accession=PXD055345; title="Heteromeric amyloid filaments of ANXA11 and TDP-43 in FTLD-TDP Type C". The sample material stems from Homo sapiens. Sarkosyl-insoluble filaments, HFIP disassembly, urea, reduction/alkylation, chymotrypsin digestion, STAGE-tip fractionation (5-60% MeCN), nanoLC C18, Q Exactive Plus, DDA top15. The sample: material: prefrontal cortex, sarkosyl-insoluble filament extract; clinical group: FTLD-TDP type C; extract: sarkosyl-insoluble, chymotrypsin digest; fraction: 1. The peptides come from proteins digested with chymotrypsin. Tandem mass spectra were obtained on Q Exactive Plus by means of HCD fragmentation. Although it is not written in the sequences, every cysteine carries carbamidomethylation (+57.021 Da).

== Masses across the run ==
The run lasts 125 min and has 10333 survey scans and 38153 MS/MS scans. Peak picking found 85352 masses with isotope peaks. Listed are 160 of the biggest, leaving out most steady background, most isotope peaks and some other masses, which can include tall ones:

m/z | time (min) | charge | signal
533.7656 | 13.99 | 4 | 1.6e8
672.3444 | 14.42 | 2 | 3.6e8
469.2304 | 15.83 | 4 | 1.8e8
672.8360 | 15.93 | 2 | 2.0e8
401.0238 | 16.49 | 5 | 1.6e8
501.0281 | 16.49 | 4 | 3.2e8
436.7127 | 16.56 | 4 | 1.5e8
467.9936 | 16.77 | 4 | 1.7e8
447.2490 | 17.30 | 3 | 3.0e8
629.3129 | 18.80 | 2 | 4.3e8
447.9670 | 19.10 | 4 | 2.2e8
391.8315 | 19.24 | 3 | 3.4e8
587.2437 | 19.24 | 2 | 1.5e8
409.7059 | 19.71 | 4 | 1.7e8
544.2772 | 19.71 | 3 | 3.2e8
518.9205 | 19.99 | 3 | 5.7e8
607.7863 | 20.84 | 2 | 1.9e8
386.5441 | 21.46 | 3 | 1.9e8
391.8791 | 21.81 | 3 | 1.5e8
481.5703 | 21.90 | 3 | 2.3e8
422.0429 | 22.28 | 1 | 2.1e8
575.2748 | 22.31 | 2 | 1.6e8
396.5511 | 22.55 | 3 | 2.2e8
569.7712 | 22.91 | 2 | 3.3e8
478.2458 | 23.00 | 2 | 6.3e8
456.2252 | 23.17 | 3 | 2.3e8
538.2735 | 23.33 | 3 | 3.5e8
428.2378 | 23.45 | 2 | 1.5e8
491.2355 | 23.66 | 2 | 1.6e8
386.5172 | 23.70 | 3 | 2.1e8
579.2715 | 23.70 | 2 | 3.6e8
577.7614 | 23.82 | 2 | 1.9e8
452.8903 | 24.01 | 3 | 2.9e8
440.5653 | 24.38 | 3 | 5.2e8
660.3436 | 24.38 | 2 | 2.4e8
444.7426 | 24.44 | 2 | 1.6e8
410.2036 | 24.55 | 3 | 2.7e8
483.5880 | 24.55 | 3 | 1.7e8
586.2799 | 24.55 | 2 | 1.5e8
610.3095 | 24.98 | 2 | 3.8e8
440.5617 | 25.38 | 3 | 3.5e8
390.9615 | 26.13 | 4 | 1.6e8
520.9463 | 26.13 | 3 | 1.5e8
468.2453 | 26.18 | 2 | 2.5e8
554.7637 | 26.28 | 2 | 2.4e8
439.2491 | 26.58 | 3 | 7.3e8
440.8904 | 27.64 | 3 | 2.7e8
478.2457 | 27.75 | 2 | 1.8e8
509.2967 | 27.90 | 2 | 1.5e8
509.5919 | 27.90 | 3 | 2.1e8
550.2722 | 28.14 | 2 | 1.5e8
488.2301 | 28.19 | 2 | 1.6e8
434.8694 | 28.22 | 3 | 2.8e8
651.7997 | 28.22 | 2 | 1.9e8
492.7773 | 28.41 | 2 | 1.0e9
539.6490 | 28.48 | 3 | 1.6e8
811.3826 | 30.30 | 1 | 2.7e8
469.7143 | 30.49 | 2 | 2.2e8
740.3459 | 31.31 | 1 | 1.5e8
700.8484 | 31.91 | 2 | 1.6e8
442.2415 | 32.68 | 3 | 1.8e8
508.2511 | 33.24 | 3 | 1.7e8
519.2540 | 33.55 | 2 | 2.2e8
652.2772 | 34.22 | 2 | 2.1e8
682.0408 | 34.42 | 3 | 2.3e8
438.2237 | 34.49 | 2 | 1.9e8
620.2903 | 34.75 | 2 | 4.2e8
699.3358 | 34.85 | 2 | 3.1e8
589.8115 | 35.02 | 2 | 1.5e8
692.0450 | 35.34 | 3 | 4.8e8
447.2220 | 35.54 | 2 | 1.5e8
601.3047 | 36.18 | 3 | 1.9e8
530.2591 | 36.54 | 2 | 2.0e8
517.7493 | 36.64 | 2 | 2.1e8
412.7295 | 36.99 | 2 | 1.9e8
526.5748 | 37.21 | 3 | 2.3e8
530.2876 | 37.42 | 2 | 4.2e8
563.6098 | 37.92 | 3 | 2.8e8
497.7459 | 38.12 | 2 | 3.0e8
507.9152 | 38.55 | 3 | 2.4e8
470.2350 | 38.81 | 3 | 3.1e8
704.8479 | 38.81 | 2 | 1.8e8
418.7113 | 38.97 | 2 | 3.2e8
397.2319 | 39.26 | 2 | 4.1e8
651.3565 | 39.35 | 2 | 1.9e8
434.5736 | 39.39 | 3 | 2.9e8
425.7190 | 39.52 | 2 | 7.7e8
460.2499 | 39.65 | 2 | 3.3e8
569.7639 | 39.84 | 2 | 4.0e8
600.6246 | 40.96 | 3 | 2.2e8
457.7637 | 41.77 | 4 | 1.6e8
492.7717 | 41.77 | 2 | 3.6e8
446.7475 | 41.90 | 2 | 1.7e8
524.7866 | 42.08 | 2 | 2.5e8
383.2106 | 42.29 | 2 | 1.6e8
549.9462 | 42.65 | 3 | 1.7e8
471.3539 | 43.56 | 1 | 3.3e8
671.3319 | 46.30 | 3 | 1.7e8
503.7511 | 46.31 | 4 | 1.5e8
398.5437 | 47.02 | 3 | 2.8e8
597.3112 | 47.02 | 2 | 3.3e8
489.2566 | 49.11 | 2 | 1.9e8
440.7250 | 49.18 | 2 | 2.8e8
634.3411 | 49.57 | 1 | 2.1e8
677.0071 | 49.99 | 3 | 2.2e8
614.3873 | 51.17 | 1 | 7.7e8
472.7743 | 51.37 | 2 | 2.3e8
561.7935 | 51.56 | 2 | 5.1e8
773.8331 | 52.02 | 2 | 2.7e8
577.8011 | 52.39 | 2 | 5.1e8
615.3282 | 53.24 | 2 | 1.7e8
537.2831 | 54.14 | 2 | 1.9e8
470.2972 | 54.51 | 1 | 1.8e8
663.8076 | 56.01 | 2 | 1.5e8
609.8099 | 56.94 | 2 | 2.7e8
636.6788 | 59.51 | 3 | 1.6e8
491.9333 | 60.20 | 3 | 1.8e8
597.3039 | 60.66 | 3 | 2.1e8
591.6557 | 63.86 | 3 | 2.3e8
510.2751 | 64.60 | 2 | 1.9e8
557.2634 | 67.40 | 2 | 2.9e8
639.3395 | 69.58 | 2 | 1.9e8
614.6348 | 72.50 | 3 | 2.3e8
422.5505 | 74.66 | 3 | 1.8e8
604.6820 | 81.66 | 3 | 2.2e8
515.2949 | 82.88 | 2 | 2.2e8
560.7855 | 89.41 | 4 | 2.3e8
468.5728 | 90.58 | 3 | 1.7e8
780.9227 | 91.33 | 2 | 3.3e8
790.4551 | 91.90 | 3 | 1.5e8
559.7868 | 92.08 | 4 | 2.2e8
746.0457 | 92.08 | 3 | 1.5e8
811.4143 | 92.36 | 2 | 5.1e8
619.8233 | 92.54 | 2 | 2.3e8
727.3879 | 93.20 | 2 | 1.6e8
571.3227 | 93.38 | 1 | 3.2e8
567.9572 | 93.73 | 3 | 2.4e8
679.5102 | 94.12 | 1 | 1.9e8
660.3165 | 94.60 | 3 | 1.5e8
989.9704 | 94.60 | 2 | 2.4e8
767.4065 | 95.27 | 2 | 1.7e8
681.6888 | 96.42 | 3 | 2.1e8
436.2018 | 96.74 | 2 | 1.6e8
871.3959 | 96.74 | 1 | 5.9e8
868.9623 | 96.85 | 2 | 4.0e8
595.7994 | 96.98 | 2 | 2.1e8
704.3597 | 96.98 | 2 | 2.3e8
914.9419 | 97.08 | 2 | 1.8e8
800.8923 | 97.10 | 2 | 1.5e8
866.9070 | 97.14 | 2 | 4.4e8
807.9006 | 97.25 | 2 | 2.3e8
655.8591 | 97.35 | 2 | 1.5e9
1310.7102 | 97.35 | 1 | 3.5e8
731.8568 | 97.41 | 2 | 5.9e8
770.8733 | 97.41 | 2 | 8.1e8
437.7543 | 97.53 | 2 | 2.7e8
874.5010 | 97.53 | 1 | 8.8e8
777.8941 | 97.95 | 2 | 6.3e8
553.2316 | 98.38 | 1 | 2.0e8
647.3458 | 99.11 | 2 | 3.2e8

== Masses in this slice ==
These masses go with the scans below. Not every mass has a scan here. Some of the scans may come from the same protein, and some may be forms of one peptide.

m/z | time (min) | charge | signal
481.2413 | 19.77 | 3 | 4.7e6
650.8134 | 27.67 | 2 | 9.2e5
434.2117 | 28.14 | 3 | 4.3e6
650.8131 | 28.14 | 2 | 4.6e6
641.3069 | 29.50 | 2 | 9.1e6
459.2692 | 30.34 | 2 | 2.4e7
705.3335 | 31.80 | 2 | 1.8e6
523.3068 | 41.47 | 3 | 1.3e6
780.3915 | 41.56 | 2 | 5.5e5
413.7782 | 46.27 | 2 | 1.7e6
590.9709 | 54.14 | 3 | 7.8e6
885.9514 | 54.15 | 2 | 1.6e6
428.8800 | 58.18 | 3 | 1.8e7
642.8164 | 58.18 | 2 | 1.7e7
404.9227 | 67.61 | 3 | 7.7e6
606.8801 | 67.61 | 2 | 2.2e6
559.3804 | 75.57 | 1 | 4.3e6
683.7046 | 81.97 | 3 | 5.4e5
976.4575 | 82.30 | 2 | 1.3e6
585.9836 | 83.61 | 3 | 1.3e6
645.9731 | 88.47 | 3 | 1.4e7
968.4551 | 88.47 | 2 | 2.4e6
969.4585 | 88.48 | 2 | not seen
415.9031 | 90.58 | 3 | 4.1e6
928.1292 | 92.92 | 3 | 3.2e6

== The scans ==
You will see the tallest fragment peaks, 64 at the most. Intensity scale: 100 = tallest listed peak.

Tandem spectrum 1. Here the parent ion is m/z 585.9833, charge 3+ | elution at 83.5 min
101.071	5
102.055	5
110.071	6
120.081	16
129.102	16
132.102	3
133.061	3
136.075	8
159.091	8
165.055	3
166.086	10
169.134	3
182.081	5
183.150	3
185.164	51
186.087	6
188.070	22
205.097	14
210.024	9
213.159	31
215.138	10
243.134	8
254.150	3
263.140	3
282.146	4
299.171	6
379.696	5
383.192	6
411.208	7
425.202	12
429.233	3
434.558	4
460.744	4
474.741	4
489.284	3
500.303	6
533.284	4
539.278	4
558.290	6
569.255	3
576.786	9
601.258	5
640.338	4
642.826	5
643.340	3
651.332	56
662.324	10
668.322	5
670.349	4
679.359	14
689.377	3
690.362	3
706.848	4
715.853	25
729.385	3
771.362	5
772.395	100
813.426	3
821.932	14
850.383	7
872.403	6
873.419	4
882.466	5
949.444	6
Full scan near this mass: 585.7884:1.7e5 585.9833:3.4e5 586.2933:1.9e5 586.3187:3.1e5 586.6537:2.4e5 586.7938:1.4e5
Matched peaks:
| m/z | ion |
|---|---|
| 102.055 | imm E |
| 159.091 | imm W |
| 185.164 | a2 |
| 205.097 | y1 |
| 213.159 | b2 |
| 215.138 | internal-IE-CO |
| 243.134 | internal-IE |
| 533.284 | y4 |
| 640.338 | internal-PTRIGD |
| 651.332 | y11^2 |
| 662.324 | y5 |
| 689.377 | b13-H2O^2 |
| 706.848 | y12-H2O^2 |
| 715.853 | y12^2 |
| 772.395 | y13^2 |
| 821.932 | y14^2 |
Hits: {"IVIEPTRIGDETARW": "very strong, 99%"}

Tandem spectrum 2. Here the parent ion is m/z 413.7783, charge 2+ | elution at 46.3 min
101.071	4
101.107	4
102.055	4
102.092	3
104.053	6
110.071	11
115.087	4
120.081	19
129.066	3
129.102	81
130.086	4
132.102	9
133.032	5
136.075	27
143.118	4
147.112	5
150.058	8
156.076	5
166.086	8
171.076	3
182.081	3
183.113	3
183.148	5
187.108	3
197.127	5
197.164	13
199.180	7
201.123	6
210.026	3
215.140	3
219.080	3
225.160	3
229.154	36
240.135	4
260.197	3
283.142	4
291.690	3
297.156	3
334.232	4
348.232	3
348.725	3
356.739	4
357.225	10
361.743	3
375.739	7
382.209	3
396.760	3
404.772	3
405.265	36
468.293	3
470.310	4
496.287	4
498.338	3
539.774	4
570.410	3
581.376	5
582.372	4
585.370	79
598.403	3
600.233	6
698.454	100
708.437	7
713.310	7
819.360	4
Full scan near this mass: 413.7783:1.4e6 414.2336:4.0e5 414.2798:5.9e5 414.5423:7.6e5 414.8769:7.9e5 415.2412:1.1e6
Matched peaks:
| m/z | ion |
|---|---|
| 101.107 | a1 |
| 132.102 | y1 |
| 183.113 | internal-LS-H2O |
| 201.123 | internal-LS |
| 225.160 | b2-NH3 |
| 229.154 | y2 |
| 348.232 | b6^2 |
| 357.225 | internal-LSR |
| 404.772 | p-H2O^2 |
| 405.265 | p-NH3^2 |
| 468.293 | b4-NH3 |
| 470.310 | internal-LSRL |
| 498.338 | y4 |
| 570.410 | a5 |
| 581.376 | b5-NH3 |
| 585.370 | y5 |
| 598.403 | b5 |
| 698.454 | y6 |
Hits: {"KLSRLPL": "very strong, 99%"}

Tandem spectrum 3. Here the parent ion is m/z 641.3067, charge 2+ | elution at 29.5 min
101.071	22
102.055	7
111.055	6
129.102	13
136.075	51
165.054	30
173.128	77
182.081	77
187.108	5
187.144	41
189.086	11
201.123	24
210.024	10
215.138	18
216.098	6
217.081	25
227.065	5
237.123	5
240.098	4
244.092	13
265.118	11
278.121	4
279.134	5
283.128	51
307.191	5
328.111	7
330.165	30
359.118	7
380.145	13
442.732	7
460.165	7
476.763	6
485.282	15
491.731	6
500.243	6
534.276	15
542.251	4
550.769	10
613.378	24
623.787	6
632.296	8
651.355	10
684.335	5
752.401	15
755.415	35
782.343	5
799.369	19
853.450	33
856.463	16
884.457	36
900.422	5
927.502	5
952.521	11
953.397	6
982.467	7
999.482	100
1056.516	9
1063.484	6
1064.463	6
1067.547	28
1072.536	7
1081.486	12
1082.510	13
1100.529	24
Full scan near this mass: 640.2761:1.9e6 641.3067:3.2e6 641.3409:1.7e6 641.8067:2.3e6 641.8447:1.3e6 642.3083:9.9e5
Matched peaks:
| m/z | ion |
|---|---|
| 101.071 | imm Q |
| 102.055 | imm E |
| 136.075 | imm Y |
| 173.128 | a2 |
| 182.081 | y1 |
| 189.086 | internal-DT-CO |
| 201.123 | b2 |
| 216.098 | internal-NE-CO |
| 217.081 | internal-DT |
| 244.092 | internal-NE |
| 265.118 | y2-H2O |
| 283.128 | y2 |
| 359.118 | internal-NED |
| 380.145 | y3-H2O |
| 442.732 | b8^2 |
| 460.165 | internal-NEDT |
| 485.282 | b4 |
| 491.731 | b9-NH3^2 |
| 500.243 | b9^2 |
| 542.251 | b10-NH3^2 |
| 550.769 | b10^2 |
| 632.296 | p-H2O^2 |
| 755.415 | b7 |
| 856.463 | a8 |
| 884.457 | b8 |
| 999.482 | b9 |
| 1063.484 | y9-H2O |
| 1064.463 | y9-NH3 |
| 1072.536 | a10 |
| 1081.486 | y9 |
| 1082.510 | b10-H2O |
| 1100.529 | b10 |
Hits: {"SLQRGVNEDTY": "very strong, 99%"}

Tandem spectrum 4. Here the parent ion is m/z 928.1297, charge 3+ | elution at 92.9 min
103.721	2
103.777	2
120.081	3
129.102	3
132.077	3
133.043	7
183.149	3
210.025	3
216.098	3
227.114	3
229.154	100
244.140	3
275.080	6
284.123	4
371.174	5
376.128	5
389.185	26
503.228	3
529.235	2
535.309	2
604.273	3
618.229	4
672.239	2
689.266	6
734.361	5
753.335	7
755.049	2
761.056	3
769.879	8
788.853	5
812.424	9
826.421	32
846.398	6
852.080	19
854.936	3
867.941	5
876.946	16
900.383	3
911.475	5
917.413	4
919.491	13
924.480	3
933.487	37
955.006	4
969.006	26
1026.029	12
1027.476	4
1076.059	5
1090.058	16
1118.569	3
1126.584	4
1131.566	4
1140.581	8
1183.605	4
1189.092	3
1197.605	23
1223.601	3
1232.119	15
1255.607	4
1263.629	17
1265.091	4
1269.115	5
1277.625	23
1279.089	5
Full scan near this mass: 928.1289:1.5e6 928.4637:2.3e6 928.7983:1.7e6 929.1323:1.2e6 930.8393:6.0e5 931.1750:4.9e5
Matched peaks:
| m/z | ion |
|---|---|
| 133.043 | imm C(cam) |
| 216.098 | internal-TN |
| 227.114 | b2-NH3 |
| 229.154 | y2 |
| 244.140 | b2 |
| 275.080 | internal-NC |
| 371.174 | y3-H2O |
| 376.128 | internal-TNC |
| 389.185 | y3 |
| 503.228 | y4 |
| 604.273 | y5 |
| 734.361 | b13^2 |
| 769.879 | b14^2 |
| 826.421 | b15^2 |
| 867.941 | b16-H2O^2 |
| 876.946 | b16^2 |
| 900.383 | y8-NH3 |
| 917.413 | y8 |
| 924.480 | b17-H2O^2 |
| 933.487 | b17^2 |
| 969.006 | b18^2 |
| 1026.029 | b19^2 |
| 1027.476 | b9 |
| 1090.058 | b20^2 |
| 1140.581 | b21^2 |
| 1189.092 | b22-NH3^2 |
| 1197.605 | b22^2 |
| 1269.115 | b23-NH3^2 |
| 1277.625 | b23^2 |
Hits: {"SRPEEVEAEAVNRAITIANQTNCPL": "very strong, 99%"}

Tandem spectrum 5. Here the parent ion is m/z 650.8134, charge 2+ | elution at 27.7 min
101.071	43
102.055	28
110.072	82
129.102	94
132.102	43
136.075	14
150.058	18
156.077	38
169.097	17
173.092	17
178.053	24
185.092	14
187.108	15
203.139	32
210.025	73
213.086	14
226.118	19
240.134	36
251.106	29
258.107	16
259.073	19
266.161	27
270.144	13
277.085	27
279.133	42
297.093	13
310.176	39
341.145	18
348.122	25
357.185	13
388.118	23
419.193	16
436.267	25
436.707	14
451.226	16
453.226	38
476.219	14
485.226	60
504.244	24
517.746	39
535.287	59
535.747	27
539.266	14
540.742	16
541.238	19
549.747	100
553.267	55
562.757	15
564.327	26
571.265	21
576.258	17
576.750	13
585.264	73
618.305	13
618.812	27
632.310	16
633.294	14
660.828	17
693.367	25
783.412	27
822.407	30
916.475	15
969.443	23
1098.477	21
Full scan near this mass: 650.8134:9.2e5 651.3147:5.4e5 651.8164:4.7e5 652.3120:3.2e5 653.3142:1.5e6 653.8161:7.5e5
Matched peaks:
| m/z | ion |
|---|---|
| 101.071 | imm Q |
| 102.055 | imm E |
| 110.072 | imm H |
| 132.102 | y1 |
| 203.139 | y2 |
| 266.161 | b2 |
| 348.122 | internal-M[+15.9949]EA |
| 436.267 | b4 |
| 476.219 | b8-H2O^2 |
| 485.226 | b8^2 |
| 540.742 | b9-H2O^2 |
| 541.238 | b9-NH3^2 |
| 549.747 | b9^2 |
| 564.327 | b5 |
| 576.258 | b10-H2O^2 |
| 576.750 | b10-NH3^2 |
| 585.264 | b10^2 |
| 618.812 | p-CH4SO^2 |
| 693.367 | b6 |
| 822.407 | b7 |
| 969.443 | b8 |
Hits: {"HKGIQEEM[+15.9949]EAL": "very strong, 99%"}

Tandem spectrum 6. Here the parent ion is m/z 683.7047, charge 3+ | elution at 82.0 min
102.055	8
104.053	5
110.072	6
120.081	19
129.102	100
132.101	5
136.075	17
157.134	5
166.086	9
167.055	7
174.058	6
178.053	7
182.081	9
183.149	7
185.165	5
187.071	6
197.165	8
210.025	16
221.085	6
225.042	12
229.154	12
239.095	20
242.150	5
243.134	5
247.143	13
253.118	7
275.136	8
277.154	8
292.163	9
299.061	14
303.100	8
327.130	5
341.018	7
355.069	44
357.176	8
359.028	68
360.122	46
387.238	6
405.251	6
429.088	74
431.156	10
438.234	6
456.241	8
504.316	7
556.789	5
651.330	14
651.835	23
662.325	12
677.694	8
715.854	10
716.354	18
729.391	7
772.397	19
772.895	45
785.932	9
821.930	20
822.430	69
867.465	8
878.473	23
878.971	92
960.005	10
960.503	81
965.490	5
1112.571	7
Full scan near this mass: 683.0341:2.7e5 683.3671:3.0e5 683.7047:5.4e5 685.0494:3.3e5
Matched peaks:
| m/z | ion |
|---|---|
| 102.055 | imm E |
| 136.075 | imm Y |
| 275.136 | b2-NH3 |
| 292.163 | b2 |
| 387.238 | b3-H2O |
| 405.251 | b3 |
| 504.316 | b4 |
| 651.330 | y11^2 |
| 651.835 | y11^2 13C |
| 662.325 | y5 |
| 715.854 | y12^2 |
| 716.354 | y12^2 13C |
| 772.397 | y13^2 |
| 772.895 | y13^2 13C |
| 821.930 | y14^2 |
| 822.430 | y14^2 13C |
| 878.473 | y15^2 |
| 878.971 | y15^2 13C |
| 960.005 | y16^2 |
| 960.503 | y16^2 13C |
Hits: {"KYIVIEPTRIGDETARW as its M+2 isotope": "strong, 90%"}

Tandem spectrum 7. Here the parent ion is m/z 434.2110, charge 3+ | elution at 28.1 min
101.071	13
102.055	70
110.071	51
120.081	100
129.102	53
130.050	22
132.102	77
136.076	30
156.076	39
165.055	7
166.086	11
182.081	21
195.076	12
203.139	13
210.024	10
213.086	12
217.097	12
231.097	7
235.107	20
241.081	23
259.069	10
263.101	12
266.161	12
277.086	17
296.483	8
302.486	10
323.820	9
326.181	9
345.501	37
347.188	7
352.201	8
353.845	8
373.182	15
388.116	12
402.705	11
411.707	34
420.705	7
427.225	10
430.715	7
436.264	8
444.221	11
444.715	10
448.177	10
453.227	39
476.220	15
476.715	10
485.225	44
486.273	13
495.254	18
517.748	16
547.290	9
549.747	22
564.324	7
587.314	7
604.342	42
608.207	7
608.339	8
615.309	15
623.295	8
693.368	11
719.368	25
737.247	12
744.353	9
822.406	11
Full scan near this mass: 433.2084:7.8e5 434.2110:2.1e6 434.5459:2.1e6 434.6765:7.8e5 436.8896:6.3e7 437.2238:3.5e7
Same neutral mass as scan 5, in a different charge state and at about the same time. Recurring here: that scan's b4, b5, b6, b7, b8^2, b9^2, y1 and y2.
Matched peaks:
| m/z | ion |
|---|---|
| 101.071 | imm Q |
| 102.055 | imm E |
| 110.071 | imm H |
| 132.102 | y1 |
| 203.139 | y2 |
| 266.161 | b2 |
| 347.188 | b6^2 |
| 402.705 | b7-H2O^2 |
| 411.707 | b7^2 |
| 436.264 | b4 |
| 476.220 | b8-H2O^2 |
| 476.715 | b8-NH3^2 |
| 485.225 | b8^2 |
| 547.290 | b5-NH3 |
| 549.747 | b9^2 |
| 564.324 | b5 |
| 693.368 | b6 |
| 822.406 | b7 |
Hits: {"HKGIQEEM[+15.9949]EAL": "very strong, 99%"}

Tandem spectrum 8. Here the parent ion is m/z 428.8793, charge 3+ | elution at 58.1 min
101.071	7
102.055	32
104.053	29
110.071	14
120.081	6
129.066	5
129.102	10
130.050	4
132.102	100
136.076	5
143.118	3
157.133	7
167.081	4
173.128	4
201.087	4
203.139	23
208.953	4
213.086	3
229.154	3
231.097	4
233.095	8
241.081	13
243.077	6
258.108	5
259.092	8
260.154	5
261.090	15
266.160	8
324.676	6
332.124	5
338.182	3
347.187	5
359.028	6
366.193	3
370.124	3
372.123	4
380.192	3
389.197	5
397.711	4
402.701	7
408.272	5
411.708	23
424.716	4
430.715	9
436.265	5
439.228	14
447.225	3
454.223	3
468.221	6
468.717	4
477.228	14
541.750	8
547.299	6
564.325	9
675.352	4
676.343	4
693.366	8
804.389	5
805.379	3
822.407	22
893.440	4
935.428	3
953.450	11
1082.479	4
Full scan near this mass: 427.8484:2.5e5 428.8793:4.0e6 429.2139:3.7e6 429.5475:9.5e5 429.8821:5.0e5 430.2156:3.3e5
Against scan 7, the neutral mass is about 16.00 Da lighter. Recurring here: that scan's b4, b5, b6, b6^2, b7, b7^2, y1 and y2. Moved by the same mass, divided by the ion's charge: that scan's b8^2 to 477.228, b9^2 to 541.750.
Matched peaks:
| m/z | ion |
|---|---|
| 101.071 | imm Q |
| 102.055 | imm E |
| 104.053 | imm M |
| 110.071 | imm H |
| 132.102 | y1 |
| 201.087 | internal-EA |
| 203.139 | y2 |
| 231.097 | internal-EE-CO |
| 233.095 | internal-EM-CO |
| 241.081 | internal-EE-H2O |
| 243.077 | internal-EM-H2O |
| 258.108 | internal-QE |
| 259.092 | internal-EE |
| 261.090 | internal-EM |
| 266.160 | b2 |
| 332.124 | internal-MEA |
| 338.182 | b6-H2O^2 |
| 347.187 | b6^2 |
| 402.701 | b7-H2O^2 |
| 408.272 | a4 |
| 411.708 | b7^2 |
| 436.265 | b4 |
| 468.221 | b8-H2O^2 |
| 468.717 | b8-NH3^2 |
| 477.228 | b8^2 |
| 541.750 | b9^2 |
| 547.299 | b5-NH3 |
| 564.325 | b5 |
| 675.352 | b6-H2O |
| 676.343 | b6-NH3 |
| 693.366 | b6 |
| 805.379 | b7-NH3 |
| 822.407 | b7 |
| 953.450 | b8 |
Hits: {"HKGIQEEMEAL": "very strong, 99%"}

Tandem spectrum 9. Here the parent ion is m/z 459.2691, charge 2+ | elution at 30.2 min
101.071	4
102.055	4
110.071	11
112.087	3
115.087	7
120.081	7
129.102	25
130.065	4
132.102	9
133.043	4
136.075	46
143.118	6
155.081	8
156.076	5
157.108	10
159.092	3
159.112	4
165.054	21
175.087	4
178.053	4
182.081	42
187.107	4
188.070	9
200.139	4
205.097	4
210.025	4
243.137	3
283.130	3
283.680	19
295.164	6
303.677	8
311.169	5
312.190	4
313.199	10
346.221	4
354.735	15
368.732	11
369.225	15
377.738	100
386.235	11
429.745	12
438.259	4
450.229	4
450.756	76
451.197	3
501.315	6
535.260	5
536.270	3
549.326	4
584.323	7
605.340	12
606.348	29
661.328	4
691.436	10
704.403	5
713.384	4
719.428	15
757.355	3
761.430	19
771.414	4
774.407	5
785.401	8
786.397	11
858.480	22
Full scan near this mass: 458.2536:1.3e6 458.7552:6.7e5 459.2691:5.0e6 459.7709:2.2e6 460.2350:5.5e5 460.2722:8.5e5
Matched peaks:
| m/z | ion |
|---|---|
| 112.087 | imm R-NH3 |
| 136.075 | imm Y |
| 182.081 | y1 |
| 283.680 | b5^2 |
| 295.164 | y2 |
| 303.677 | b6-NH3^2 |
| 312.190 | b6^2 |
| 313.199 | b3 |
| 368.732 | b7^2 |
| 450.756 | p-NH3^2 |
| 549.326 | b5-NH3 |
| 605.340 | y5 |
| 606.348 | b6-NH3 |
| 704.403 | y6 |
| 719.428 | b7-NH3 |
| 761.430 | y7 |
Hits: {"RGVPRGLY": "very strong, 99%"}

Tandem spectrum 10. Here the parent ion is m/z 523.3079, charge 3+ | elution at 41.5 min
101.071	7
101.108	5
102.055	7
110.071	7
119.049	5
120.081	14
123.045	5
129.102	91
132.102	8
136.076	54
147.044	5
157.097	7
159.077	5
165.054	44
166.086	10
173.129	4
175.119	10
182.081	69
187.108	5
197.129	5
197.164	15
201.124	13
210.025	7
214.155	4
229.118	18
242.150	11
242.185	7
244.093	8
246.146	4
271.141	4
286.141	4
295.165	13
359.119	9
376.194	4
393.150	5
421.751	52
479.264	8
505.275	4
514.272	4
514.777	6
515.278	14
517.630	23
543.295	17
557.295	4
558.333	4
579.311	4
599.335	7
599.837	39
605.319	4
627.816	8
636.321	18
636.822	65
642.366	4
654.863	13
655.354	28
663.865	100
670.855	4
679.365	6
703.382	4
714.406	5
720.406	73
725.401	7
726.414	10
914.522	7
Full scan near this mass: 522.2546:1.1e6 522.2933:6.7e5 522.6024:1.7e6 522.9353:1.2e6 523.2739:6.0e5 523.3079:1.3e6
Matched peaks:
| m/z | ion |
|---|---|
| 101.071 | imm Q |
| 101.108 | a1 |
| 175.119 | y1 |
| 242.185 | b2 |
| 244.093 | internal-DAG |
| 271.141 | internal-AAQ |
| 421.751 | y8^2 |
| 479.264 | y9^2 |
| 517.630 | p-NH3^3 |
| 543.295 | y10^2 |
| 558.333 | y5 |
| 599.837 | y11^2 |
| 654.863 | y12-H2O^2 |
| 655.354 | y12-NH3^2 |
| 663.865 | y12^2 |
| 720.406 | y13^2 |
| 726.414 | b6 |
Hits: {"KIQLQDAGRIAAQR": "very strong, 99%"}

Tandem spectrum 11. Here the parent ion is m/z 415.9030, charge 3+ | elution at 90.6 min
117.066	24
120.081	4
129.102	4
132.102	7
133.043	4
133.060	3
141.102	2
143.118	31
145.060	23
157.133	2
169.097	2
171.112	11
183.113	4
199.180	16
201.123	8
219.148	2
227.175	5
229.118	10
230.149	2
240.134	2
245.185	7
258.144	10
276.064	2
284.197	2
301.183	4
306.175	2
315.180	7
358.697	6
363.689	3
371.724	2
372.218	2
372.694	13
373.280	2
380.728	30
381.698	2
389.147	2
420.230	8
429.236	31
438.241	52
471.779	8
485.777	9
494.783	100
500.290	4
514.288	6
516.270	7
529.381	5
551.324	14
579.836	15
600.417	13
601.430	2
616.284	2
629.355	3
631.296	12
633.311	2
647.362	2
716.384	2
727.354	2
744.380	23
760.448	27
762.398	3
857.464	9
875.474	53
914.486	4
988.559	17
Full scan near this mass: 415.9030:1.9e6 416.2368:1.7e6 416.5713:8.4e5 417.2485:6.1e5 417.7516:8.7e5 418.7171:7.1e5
Matched peaks:
| m/z | ion |
|---|---|
| 117.066 | a2 |
| 132.102 | y1 |
| 133.043 | imm C(cam) |
| 143.118 | internal-GI-CO |
| 145.060 | b2 |
| 171.112 | internal-GI |
| 201.123 | internal-LD-CO |
| 227.175 | y2-H2O |
| 229.118 | internal-LD |
| 230.149 | a3 |
| 240.134 | b3-H2O |
| 245.185 | y2 |
| 258.144 | b3 |
| 276.064 | internal-DC |
| 284.197 | internal-GIL |
| 372.218 | y6-NH3^2 |
| 373.280 | y3 |
| 380.728 | y6^2 |
| 389.147 | internal-LDC |
| 429.236 | y7-H2O^2 |
| 438.241 | y7^2 |
| 485.777 | y8-H2O^2 |
| 494.783 | y8^2 |
| 516.270 | internal-CARK |
| 529.381 | y4 |
| 551.324 | y9^2 |
| 579.836 | y10^2 |
| 600.417 | y5 |
| 760.448 | y6 |
| 857.464 | y7-H2O |
| 875.474 | y7 |
| 988.559 | y8 |
Hits: {"SGILDCARKIL": "very strong, 99%"}

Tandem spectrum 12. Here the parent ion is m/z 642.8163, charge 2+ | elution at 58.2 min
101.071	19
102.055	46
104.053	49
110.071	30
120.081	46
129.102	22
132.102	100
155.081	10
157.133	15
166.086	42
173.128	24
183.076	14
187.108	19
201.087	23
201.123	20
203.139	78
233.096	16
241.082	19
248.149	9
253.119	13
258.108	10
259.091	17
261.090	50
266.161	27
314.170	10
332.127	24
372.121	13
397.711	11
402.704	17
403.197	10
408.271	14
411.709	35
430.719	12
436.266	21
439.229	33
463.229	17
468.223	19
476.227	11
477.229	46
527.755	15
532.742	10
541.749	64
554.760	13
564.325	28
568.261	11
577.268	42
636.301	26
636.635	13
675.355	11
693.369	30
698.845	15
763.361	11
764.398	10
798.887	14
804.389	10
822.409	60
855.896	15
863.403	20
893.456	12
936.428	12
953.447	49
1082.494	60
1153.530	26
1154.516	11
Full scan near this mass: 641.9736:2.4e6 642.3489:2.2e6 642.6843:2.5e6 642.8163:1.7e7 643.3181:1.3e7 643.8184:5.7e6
Same neutral mass as scan 8, at another charge and at about the same time. Recurring here: scan 8's b6, b7, b7^2, b8, b8^2, b9^2, y1 and y2.
Matched peaks:
| m/z | ion |
|---|---|
| 101.071 | imm Q |
| 102.055 | imm E |
| 104.053 | imm M |
| 110.071 | imm H |
| 132.102 | y1 |
| 183.076 | internal-EA-H2O |
| 201.087 | internal-EA |
| 203.139 | y2 |
| 233.096 | internal-EM-CO |
| 241.082 | internal-EE-H2O |
| 248.149 | b2-H2O |
| 258.108 | internal-QE |
| 259.091 | internal-EE |
| 261.090 | internal-EM |
| 266.161 | b2 |
| 314.170 | y3-H2O |
| 332.127 | internal-MEA |
| 402.704 | b7-H2O^2 |
| 403.197 | b7-NH3^2 |
| 408.271 | a4 |
| 411.709 | b7^2 |
| 436.266 | b4 |
| 468.223 | b8-H2O^2 |
| 477.229 | b8^2 |
| 532.742 | b9-H2O^2 |
| 541.749 | b9^2 |
| 564.325 | b5 |
| 568.261 | b10-H2O^2 |
| 577.268 | b10^2 |
| 675.355 | b6-H2O |
| 693.369 | b6 |
| 822.409 | b7 |
| 936.428 | b8-NH3 |
| 953.447 | b8 |
| 1082.494 | b9 |
| 1153.530 | b10 |
Hits: {"HKGIQEEMEAL": "very strong, 99%"}

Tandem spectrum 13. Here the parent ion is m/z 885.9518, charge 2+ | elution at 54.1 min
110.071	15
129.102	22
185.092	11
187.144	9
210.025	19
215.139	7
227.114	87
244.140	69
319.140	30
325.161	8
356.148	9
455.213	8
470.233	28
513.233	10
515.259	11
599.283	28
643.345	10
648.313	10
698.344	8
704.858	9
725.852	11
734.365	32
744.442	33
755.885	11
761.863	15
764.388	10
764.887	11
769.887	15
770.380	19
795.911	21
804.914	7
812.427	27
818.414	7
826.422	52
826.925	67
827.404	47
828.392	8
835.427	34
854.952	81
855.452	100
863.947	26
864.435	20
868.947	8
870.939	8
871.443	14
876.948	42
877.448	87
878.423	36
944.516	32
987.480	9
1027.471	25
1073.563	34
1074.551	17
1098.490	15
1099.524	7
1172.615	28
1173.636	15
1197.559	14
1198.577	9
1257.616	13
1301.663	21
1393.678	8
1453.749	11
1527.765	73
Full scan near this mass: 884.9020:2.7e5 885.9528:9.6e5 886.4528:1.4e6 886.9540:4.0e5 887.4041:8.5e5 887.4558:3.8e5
Against scan 4, this peptide measures about 1011.48 Da lighter. Shared peaks include scan 4's b2, b9, b13^2, b14^2 and b15^2.
Matched peaks:
| m/z | ion |
|---|---|
| 215.139 | y2-H2O |
| 227.114 | b2-NH3 |
| 244.140 | b2 |
| 356.148 | internal-PEE |
| 455.213 | internal-PEEV |
| 470.233 | b4 |
| 599.283 | b5 |
| 698.344 | b6 |
| 725.852 | b13-NH3^2 |
| 734.365 | b13^2 |
| 744.442 | y7 |
| 755.885 | y14-NH3^2 |
| 764.388 | y14^2 |
| 764.887 | y14^2 13C |
| 769.887 | b14^2 |
| 826.422 | b15^2 |
| 826.925 | b15^2 13C |
| 827.404 | b7 |
| 855.452 | y8-H2O |
| 876.948 | p-H2O^2 |
| 877.448 | p-NH3^2 |
| 944.516 | y9 |
| 1027.471 | b9 |
| 1073.563 | y10 |
| 1098.490 | b10 |
| 1172.615 | y11 |
| 1197.559 | b11 |
| 1301.663 | y12 |
| 1527.765 | y14 |
Hits: {"SRPEEVEAEAVNRAIT": "very strong, 99%"}

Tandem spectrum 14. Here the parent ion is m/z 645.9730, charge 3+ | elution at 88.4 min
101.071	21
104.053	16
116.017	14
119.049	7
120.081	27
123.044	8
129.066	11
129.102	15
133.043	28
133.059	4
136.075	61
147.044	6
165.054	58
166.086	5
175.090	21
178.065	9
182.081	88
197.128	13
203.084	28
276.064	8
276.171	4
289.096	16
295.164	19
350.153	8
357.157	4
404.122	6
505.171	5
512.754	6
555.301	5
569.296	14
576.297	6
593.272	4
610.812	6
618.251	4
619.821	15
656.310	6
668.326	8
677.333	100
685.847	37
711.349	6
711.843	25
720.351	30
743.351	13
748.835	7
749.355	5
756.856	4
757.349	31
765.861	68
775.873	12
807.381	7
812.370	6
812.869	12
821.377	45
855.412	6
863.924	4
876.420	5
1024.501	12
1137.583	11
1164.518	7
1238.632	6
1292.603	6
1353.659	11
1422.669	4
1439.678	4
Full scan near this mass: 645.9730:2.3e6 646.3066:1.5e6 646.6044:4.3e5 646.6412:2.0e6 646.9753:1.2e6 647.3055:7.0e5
Matched peaks:
| m/z | ion |
|---|---|
| 101.071 | imm Q |
| 104.053 | imm M |
| 120.081 | imm F |
| 133.043 | imm C(cam) |
| 136.075 | imm Y |
| 175.090 | a2 |
| 182.081 | y1 |
| 203.084 | b2 |
| 276.064 | internal-DC |
| 276.171 | internal-FK |
| 289.096 | internal-CQ |
| 295.164 | y2 |
| 350.153 | b3 |
| 404.122 | internal-DCQ |
| 505.171 | internal-TDCQ |
| 512.754 | b8^2 |
| 569.296 | b9^2 |
| 593.272 | b5 |
| 610.812 | b10-H2O^2 |
| 619.821 | b10^2 |
| 668.326 | b11-H2O^2 |
| 677.333 | b11^2 |
| 748.835 | b12-NH3^2 |
| 757.349 | b12^2 |
| 812.370 | b13-H2O^2 |
| 812.869 | b13-NH3^2 |
| 821.377 | b13^2 |
| 1024.501 | b8 |
| 1137.583 | b9 |
| 1238.632 | b10 |
| 1353.659 | b11 |
Hits: {"MAFKDRFQLTDCQIY": "very strong, 99%"}

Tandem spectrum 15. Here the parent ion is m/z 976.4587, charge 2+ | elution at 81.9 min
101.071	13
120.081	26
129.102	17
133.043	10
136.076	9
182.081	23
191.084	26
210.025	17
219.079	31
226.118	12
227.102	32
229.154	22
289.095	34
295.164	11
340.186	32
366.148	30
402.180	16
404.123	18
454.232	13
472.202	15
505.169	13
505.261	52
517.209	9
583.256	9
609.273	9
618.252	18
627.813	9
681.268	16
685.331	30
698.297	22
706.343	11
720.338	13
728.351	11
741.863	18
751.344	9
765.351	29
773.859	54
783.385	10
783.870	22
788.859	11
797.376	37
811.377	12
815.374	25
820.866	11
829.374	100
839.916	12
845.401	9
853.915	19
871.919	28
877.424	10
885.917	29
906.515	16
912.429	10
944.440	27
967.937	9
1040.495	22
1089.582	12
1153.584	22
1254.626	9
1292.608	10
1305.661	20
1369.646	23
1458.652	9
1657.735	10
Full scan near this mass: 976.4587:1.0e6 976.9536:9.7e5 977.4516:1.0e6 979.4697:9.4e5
Against scan 14, the neutral mass is about 16.01 Da heavier. Shared peaks include scan 14's y1 and y2. Moved by the same mass: that scan's b3 to 366.148, b5 to 609.273, b8 to 1040.495, b9 to 1153.584, b10 to 1254.626.
Matched peaks:
| m/z | ion |
|---|---|
| 101.071 | imm Q |
| 120.081 | imm F |
| 133.043 | imm C(cam) |
| 136.076 | imm Y |
| 182.081 | y1 |
| 191.084 | a2 |
| 219.079 | b2 |
| 289.095 | internal-CQ |
| 295.164 | y2 |
| 366.148 | b3 |
| 402.180 | internal-CQI |
| 404.123 | internal-DCQ |
| 505.169 | internal-TDCQ |
| 517.209 | internal-DCQI |
| 583.256 | y4 |
| 609.273 | b5 |
| 627.813 | b10^2 |
| 685.331 | b11^2 |
| 765.351 | b12^2 |
| 820.866 | b13-NH3^2 |
| 829.374 | b13^2 |
| 885.917 | b14^2 |
| 912.429 | b7 |
| 967.937 | p-NH3^2 |
| 1040.495 | b8 |
| 1089.582 | b9-CH4SO |
| 1153.584 | b9 |
| 1254.626 | b10 |
| 1305.661 | b11-CH4SO |
| 1369.646 | b11 |
| 1458.652 | y11 |
| 1657.735 | b13 |
Hits: {"M[+15.9949]AFKDRFQLTDCQIY": "very strong, 99%"}

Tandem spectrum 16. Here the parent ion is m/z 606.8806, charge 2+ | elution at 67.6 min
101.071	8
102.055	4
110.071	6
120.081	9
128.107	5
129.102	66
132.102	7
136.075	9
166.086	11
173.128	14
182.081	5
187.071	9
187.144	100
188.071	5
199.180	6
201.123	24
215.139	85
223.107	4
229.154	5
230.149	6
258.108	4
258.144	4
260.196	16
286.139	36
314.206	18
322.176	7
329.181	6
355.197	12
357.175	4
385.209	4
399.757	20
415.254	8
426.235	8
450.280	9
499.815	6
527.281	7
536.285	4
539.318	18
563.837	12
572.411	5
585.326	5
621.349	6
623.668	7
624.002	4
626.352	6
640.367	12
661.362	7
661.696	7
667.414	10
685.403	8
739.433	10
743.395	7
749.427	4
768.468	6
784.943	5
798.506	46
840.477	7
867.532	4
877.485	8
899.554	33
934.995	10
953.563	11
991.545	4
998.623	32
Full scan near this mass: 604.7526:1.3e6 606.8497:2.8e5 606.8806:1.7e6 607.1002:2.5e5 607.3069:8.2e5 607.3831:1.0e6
Matched peaks:
| m/z | ion |
|---|---|
| 102.055 | imm E |
| 132.102 | y1 |
| 173.128 | internal-VT-CO |
| 187.144 | a2 |
| 201.123 | internal-VT |
| 215.139 | b2 |
| 230.149 | internal-EK-CO |
| 258.144 | internal-EK |
| 260.196 | y2 |
| 314.206 | b3 |
| 329.181 | internal-EKA |
| 355.197 | internal-PEK |
| 399.757 | y7^2 |
| 415.254 | b4 |
| 426.235 | internal-PEKA |
| 450.280 | y8^2 |
| 499.815 | y9^2 |
| 539.318 | internal-PEKAI |
| 572.411 | y5 |
| 667.414 | internal-PEKAIK |
| 798.506 | y7 |
| 840.477 | b8 |
| 899.554 | y8 |
| 953.563 | b9 |
| 998.623 | y9 |
Hits: {"TLVTPEKAIKL": "very strong, 99%"}

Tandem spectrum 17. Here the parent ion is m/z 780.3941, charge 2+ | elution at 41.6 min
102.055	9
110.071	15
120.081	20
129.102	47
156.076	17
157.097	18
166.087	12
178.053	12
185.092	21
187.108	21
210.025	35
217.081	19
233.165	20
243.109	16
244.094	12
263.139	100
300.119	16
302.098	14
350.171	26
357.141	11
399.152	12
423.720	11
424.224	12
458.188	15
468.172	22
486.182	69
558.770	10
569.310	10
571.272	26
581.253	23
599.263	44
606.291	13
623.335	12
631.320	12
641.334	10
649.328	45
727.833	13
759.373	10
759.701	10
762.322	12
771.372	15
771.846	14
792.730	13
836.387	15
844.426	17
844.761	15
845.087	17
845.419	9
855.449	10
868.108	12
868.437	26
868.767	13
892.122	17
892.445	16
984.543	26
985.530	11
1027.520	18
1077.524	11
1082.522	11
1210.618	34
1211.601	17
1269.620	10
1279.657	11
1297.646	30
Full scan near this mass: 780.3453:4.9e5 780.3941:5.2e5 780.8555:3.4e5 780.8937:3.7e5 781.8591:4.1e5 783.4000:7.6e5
Matched peaks:
| m/z | ion |
|---|---|
| 102.055 | imm E |
| 120.081 | imm F |
| 166.087 | y1 |
| 243.109 | b2 |
| 263.139 | y2 |
| 350.171 | y3 |
| 569.310 | b5 |
| 649.328 | b12^2 |
| 1082.522 | b10 |
| 1210.618 | b11 |
| 1297.646 | b12 |
Hits: {"NQLGRPASEEKSPF": "strong, 90%"}

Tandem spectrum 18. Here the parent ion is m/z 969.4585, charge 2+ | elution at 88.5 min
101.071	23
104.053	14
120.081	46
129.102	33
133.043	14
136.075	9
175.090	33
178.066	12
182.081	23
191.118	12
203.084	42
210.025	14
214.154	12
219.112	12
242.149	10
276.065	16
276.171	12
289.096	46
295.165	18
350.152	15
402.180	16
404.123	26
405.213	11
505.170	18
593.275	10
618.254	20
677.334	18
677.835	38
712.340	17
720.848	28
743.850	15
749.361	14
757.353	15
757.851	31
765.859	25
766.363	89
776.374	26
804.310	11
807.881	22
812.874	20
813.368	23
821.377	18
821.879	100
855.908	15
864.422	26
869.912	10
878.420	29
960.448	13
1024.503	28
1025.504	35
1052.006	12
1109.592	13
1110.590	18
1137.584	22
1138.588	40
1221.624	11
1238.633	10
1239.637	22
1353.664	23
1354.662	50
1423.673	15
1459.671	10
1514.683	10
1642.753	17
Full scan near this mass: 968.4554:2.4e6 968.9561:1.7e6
Matched peaks:
| m/z | ion |
|---|---|
| 101.071 | imm Q |
| 104.053 | imm M |
| 120.081 | imm F |
| 133.043 | imm C(cam) |
| 136.075 | imm Y |
| 175.090 | a2 |
| 182.081 | y1 |
| 203.084 | b2 |
| 295.165 | y2 |
| 350.152 | b3 |
| 402.180 | internal-CQI |
| 404.123 | internal-DCQ |
| 405.213 | y3-H2O |
| 505.170 | internal-TDCQ |
| 593.275 | b5 |
| 677.334 | b11^2 |
| 677.835 | b11^2 13C |
| 757.353 | b12^2 |
| 757.851 | b12^2 13C |
| 821.377 | b13^2 |
| 821.879 | b13^2 13C |
| 1024.503 | b8 |
| 1025.504 | b8 13C |
| 1109.592 | a9 |
| 1110.590 | a9 13C |
| 1137.584 | b9 |
| 1138.588 | b9 13C |
| 1238.633 | b10 |
| 1239.637 | b10 13C |
| 1353.664 | b11 |
| 1354.662 | b11 13C |
Hits: {"MAFKDRFQLTDCQIY as its M+2 isotope": "strong, 85%", "MAFKDRFQLTDCQ[+0.9840]IY as its M+1 isotope": "very weak, 10%"}

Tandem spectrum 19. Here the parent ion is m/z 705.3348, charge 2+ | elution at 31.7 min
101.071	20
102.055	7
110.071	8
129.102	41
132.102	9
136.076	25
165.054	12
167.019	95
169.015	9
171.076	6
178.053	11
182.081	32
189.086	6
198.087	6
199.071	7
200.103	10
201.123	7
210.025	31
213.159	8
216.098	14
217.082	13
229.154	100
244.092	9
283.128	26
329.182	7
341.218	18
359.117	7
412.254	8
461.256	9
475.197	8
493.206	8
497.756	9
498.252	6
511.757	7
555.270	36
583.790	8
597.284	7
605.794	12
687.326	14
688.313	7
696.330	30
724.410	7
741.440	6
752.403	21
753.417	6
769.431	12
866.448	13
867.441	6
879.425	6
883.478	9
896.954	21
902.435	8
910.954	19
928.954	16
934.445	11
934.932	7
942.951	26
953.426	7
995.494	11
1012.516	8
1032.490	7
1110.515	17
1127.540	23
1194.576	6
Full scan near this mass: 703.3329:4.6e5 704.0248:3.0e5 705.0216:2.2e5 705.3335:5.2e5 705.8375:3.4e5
Against scan 3, the neutral mass is about 128.06 Da heavier. Recurring here: that scan's y1 and y2. Shifted by that mass: that scan's b2 to 329.182 (b3 here), b7 to 883.478 (b8 here), b8 to 1012.516 (b9 here), b9 to 1127.540 (b10 here).
Matched peaks:
| m/z | ion |
|---|---|
| 101.071 | a1 |
| 102.055 | imm E |
| 136.076 | imm Y |
| 182.081 | y1 |
| 198.087 | b2-H2O |
| 199.071 | b2-NH3 |
| 216.098 | b2 |
| 283.128 | y2 |
| 329.182 | b3 |
| 359.117 | internal-NED |
| 497.756 | b9-H2O^2 |
| 498.252 | b9-NH3^2 |
| 555.270 | b10-H2O^2 |
| 605.794 | b11-H2O^2 |
| 696.330 | p-H2O^2 |
| 741.440 | a7 |
| 752.403 | b7-NH3 |
| 769.431 | b7 |
| 866.448 | b8-NH3 |
| 883.478 | b8 |
| 953.426 | y8 |
| 995.494 | b9-NH3 |
| 1012.516 | b9 |
| 1110.515 | b10-NH3 |
| 1127.540 | b10 |
| 1194.576 | y10 |
Hits: {"QSLQRGVNEDTY": "very strong, 99%"}

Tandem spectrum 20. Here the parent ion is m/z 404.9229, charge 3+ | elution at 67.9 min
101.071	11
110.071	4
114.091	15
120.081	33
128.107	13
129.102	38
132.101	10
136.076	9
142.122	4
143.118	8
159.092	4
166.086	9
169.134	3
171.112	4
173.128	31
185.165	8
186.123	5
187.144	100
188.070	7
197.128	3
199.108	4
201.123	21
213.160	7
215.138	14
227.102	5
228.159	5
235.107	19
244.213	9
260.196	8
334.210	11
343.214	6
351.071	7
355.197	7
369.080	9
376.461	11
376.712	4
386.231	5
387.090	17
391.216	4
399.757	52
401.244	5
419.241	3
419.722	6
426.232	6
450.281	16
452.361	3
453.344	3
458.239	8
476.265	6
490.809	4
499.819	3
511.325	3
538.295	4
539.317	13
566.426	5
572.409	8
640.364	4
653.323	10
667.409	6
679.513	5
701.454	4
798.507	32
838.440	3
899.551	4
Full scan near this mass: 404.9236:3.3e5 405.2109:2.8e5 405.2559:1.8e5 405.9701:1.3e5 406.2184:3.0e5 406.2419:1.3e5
The same neutral mass as scan 16, in a different charge state and at about the same time. The peaks in common include that scan's y1, y2, y5, y7, y7^2, y8, y8^2 and y9^2.
Matched peaks:
| m/z | ion |
|---|---|
| 114.091 | y1-H2O |
| 132.101 | y1 |
| 187.144 | y3^2 |
| 197.128 | b2-H2O |
| 215.138 | b2 |
| 260.196 | y2 |
| 355.197 | internal-PEK |
| 376.712 | b7-NH3^2 |
| 399.757 | y7^2 |
| 426.232 | internal-PEKA |
| 450.281 | y8^2 |
| 490.809 | y9-H2O^2 |
| 499.819 | y9^2 |
| 539.317 | internal-PEKAI |
| 572.409 | y5 |
| 667.409 | internal-PEKAIK |
| 701.454 | y6 |
| 798.507 | y7 |
| 899.551 | y8 |
Hits: {"TLVTPEKAIKL": "very strong, 99%"}

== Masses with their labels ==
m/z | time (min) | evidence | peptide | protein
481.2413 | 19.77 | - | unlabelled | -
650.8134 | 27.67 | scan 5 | HKGIQEEM[+15.9949]EAL | DPYSL2
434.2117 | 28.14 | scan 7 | HKGIQEEM[+15.9949]EAL | DPYSL2
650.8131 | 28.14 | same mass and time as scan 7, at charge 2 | HKGIQEEM[+15.9949]EAL | DPYSL2
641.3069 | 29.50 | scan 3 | SLQRGVNEDTY | SLC25A22
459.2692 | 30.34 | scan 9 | RGVPRGLY | DPYSL2
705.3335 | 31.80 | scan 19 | QSLQRGVNEDTY | SLC25A22
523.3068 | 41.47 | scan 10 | KIQLQDAGRIAAQR | SLC25A22
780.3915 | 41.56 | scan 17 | NQLGRPASEEKSPF | SLC25A22
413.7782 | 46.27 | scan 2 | KLSRLPL | TMEM11
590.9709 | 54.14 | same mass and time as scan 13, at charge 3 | SRPEEVEAEAVNRAIT | DPYSL2
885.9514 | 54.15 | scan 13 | SRPEEVEAEAVNRAIT | DPYSL2
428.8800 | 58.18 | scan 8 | HKGIQEEMEAL | DPYSL2
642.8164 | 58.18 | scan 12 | HKGIQEEMEAL | DPYSL2
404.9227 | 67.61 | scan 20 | TLVTPEKAIKL | SLC25A22 (or a close relative)
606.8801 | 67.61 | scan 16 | TLVTPEKAIKL | SLC25A22 (or a close relative)
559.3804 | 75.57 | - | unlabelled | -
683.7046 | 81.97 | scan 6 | KYIVIEPTRIGDETARW as its M+2 isotope | TMEM11
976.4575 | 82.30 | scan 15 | M[+15.9949]AFKDRFQLTDCQIY | DPYSL2
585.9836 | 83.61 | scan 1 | IVIEPTRIGDETARW | TMEM11
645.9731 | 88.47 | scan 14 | MAFKDRFQLTDCQIY | DPYSL2
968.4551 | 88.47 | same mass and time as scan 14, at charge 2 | MAFKDRFQLTDCQIY | DPYSL2
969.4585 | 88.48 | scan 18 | MAFKDRFQLTDCQIY as its M+2 isotope | DPYSL2
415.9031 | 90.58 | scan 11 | SGILDCARKIL | SLC25A22
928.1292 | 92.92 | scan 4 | SRPEEVEAEAVNRAITIANQTNCPL | DPYSL2

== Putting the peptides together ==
- Scans 1, 2 and 6: 3 peptides of Transmembrane protein 11, mitochondrial (TMEM11, P17152). These scans cover residues 58-74 and 142-148 of its 192 residues.
- Scans 3, 10, 11, 16, 17, 19 and 20: 6 peptides of Mitochondrial glutamate carrier 1 (SLC25A22, Q9H936). These scans cover residues 74-84, 128-141, 212-225 and 254-276 of its 323 residues. 1 of the peptides could also come from a close relative.
- Scans 4, 5, 7, 8, 9, 12, 13, 14, 15 and 18: 5 peptides of Dihydropyrimidinase-related protein 2 (DPYSL2, Q16555). These scans cover residues 145-155, 168-182, 226-250 and 492-499 of its 572 residues.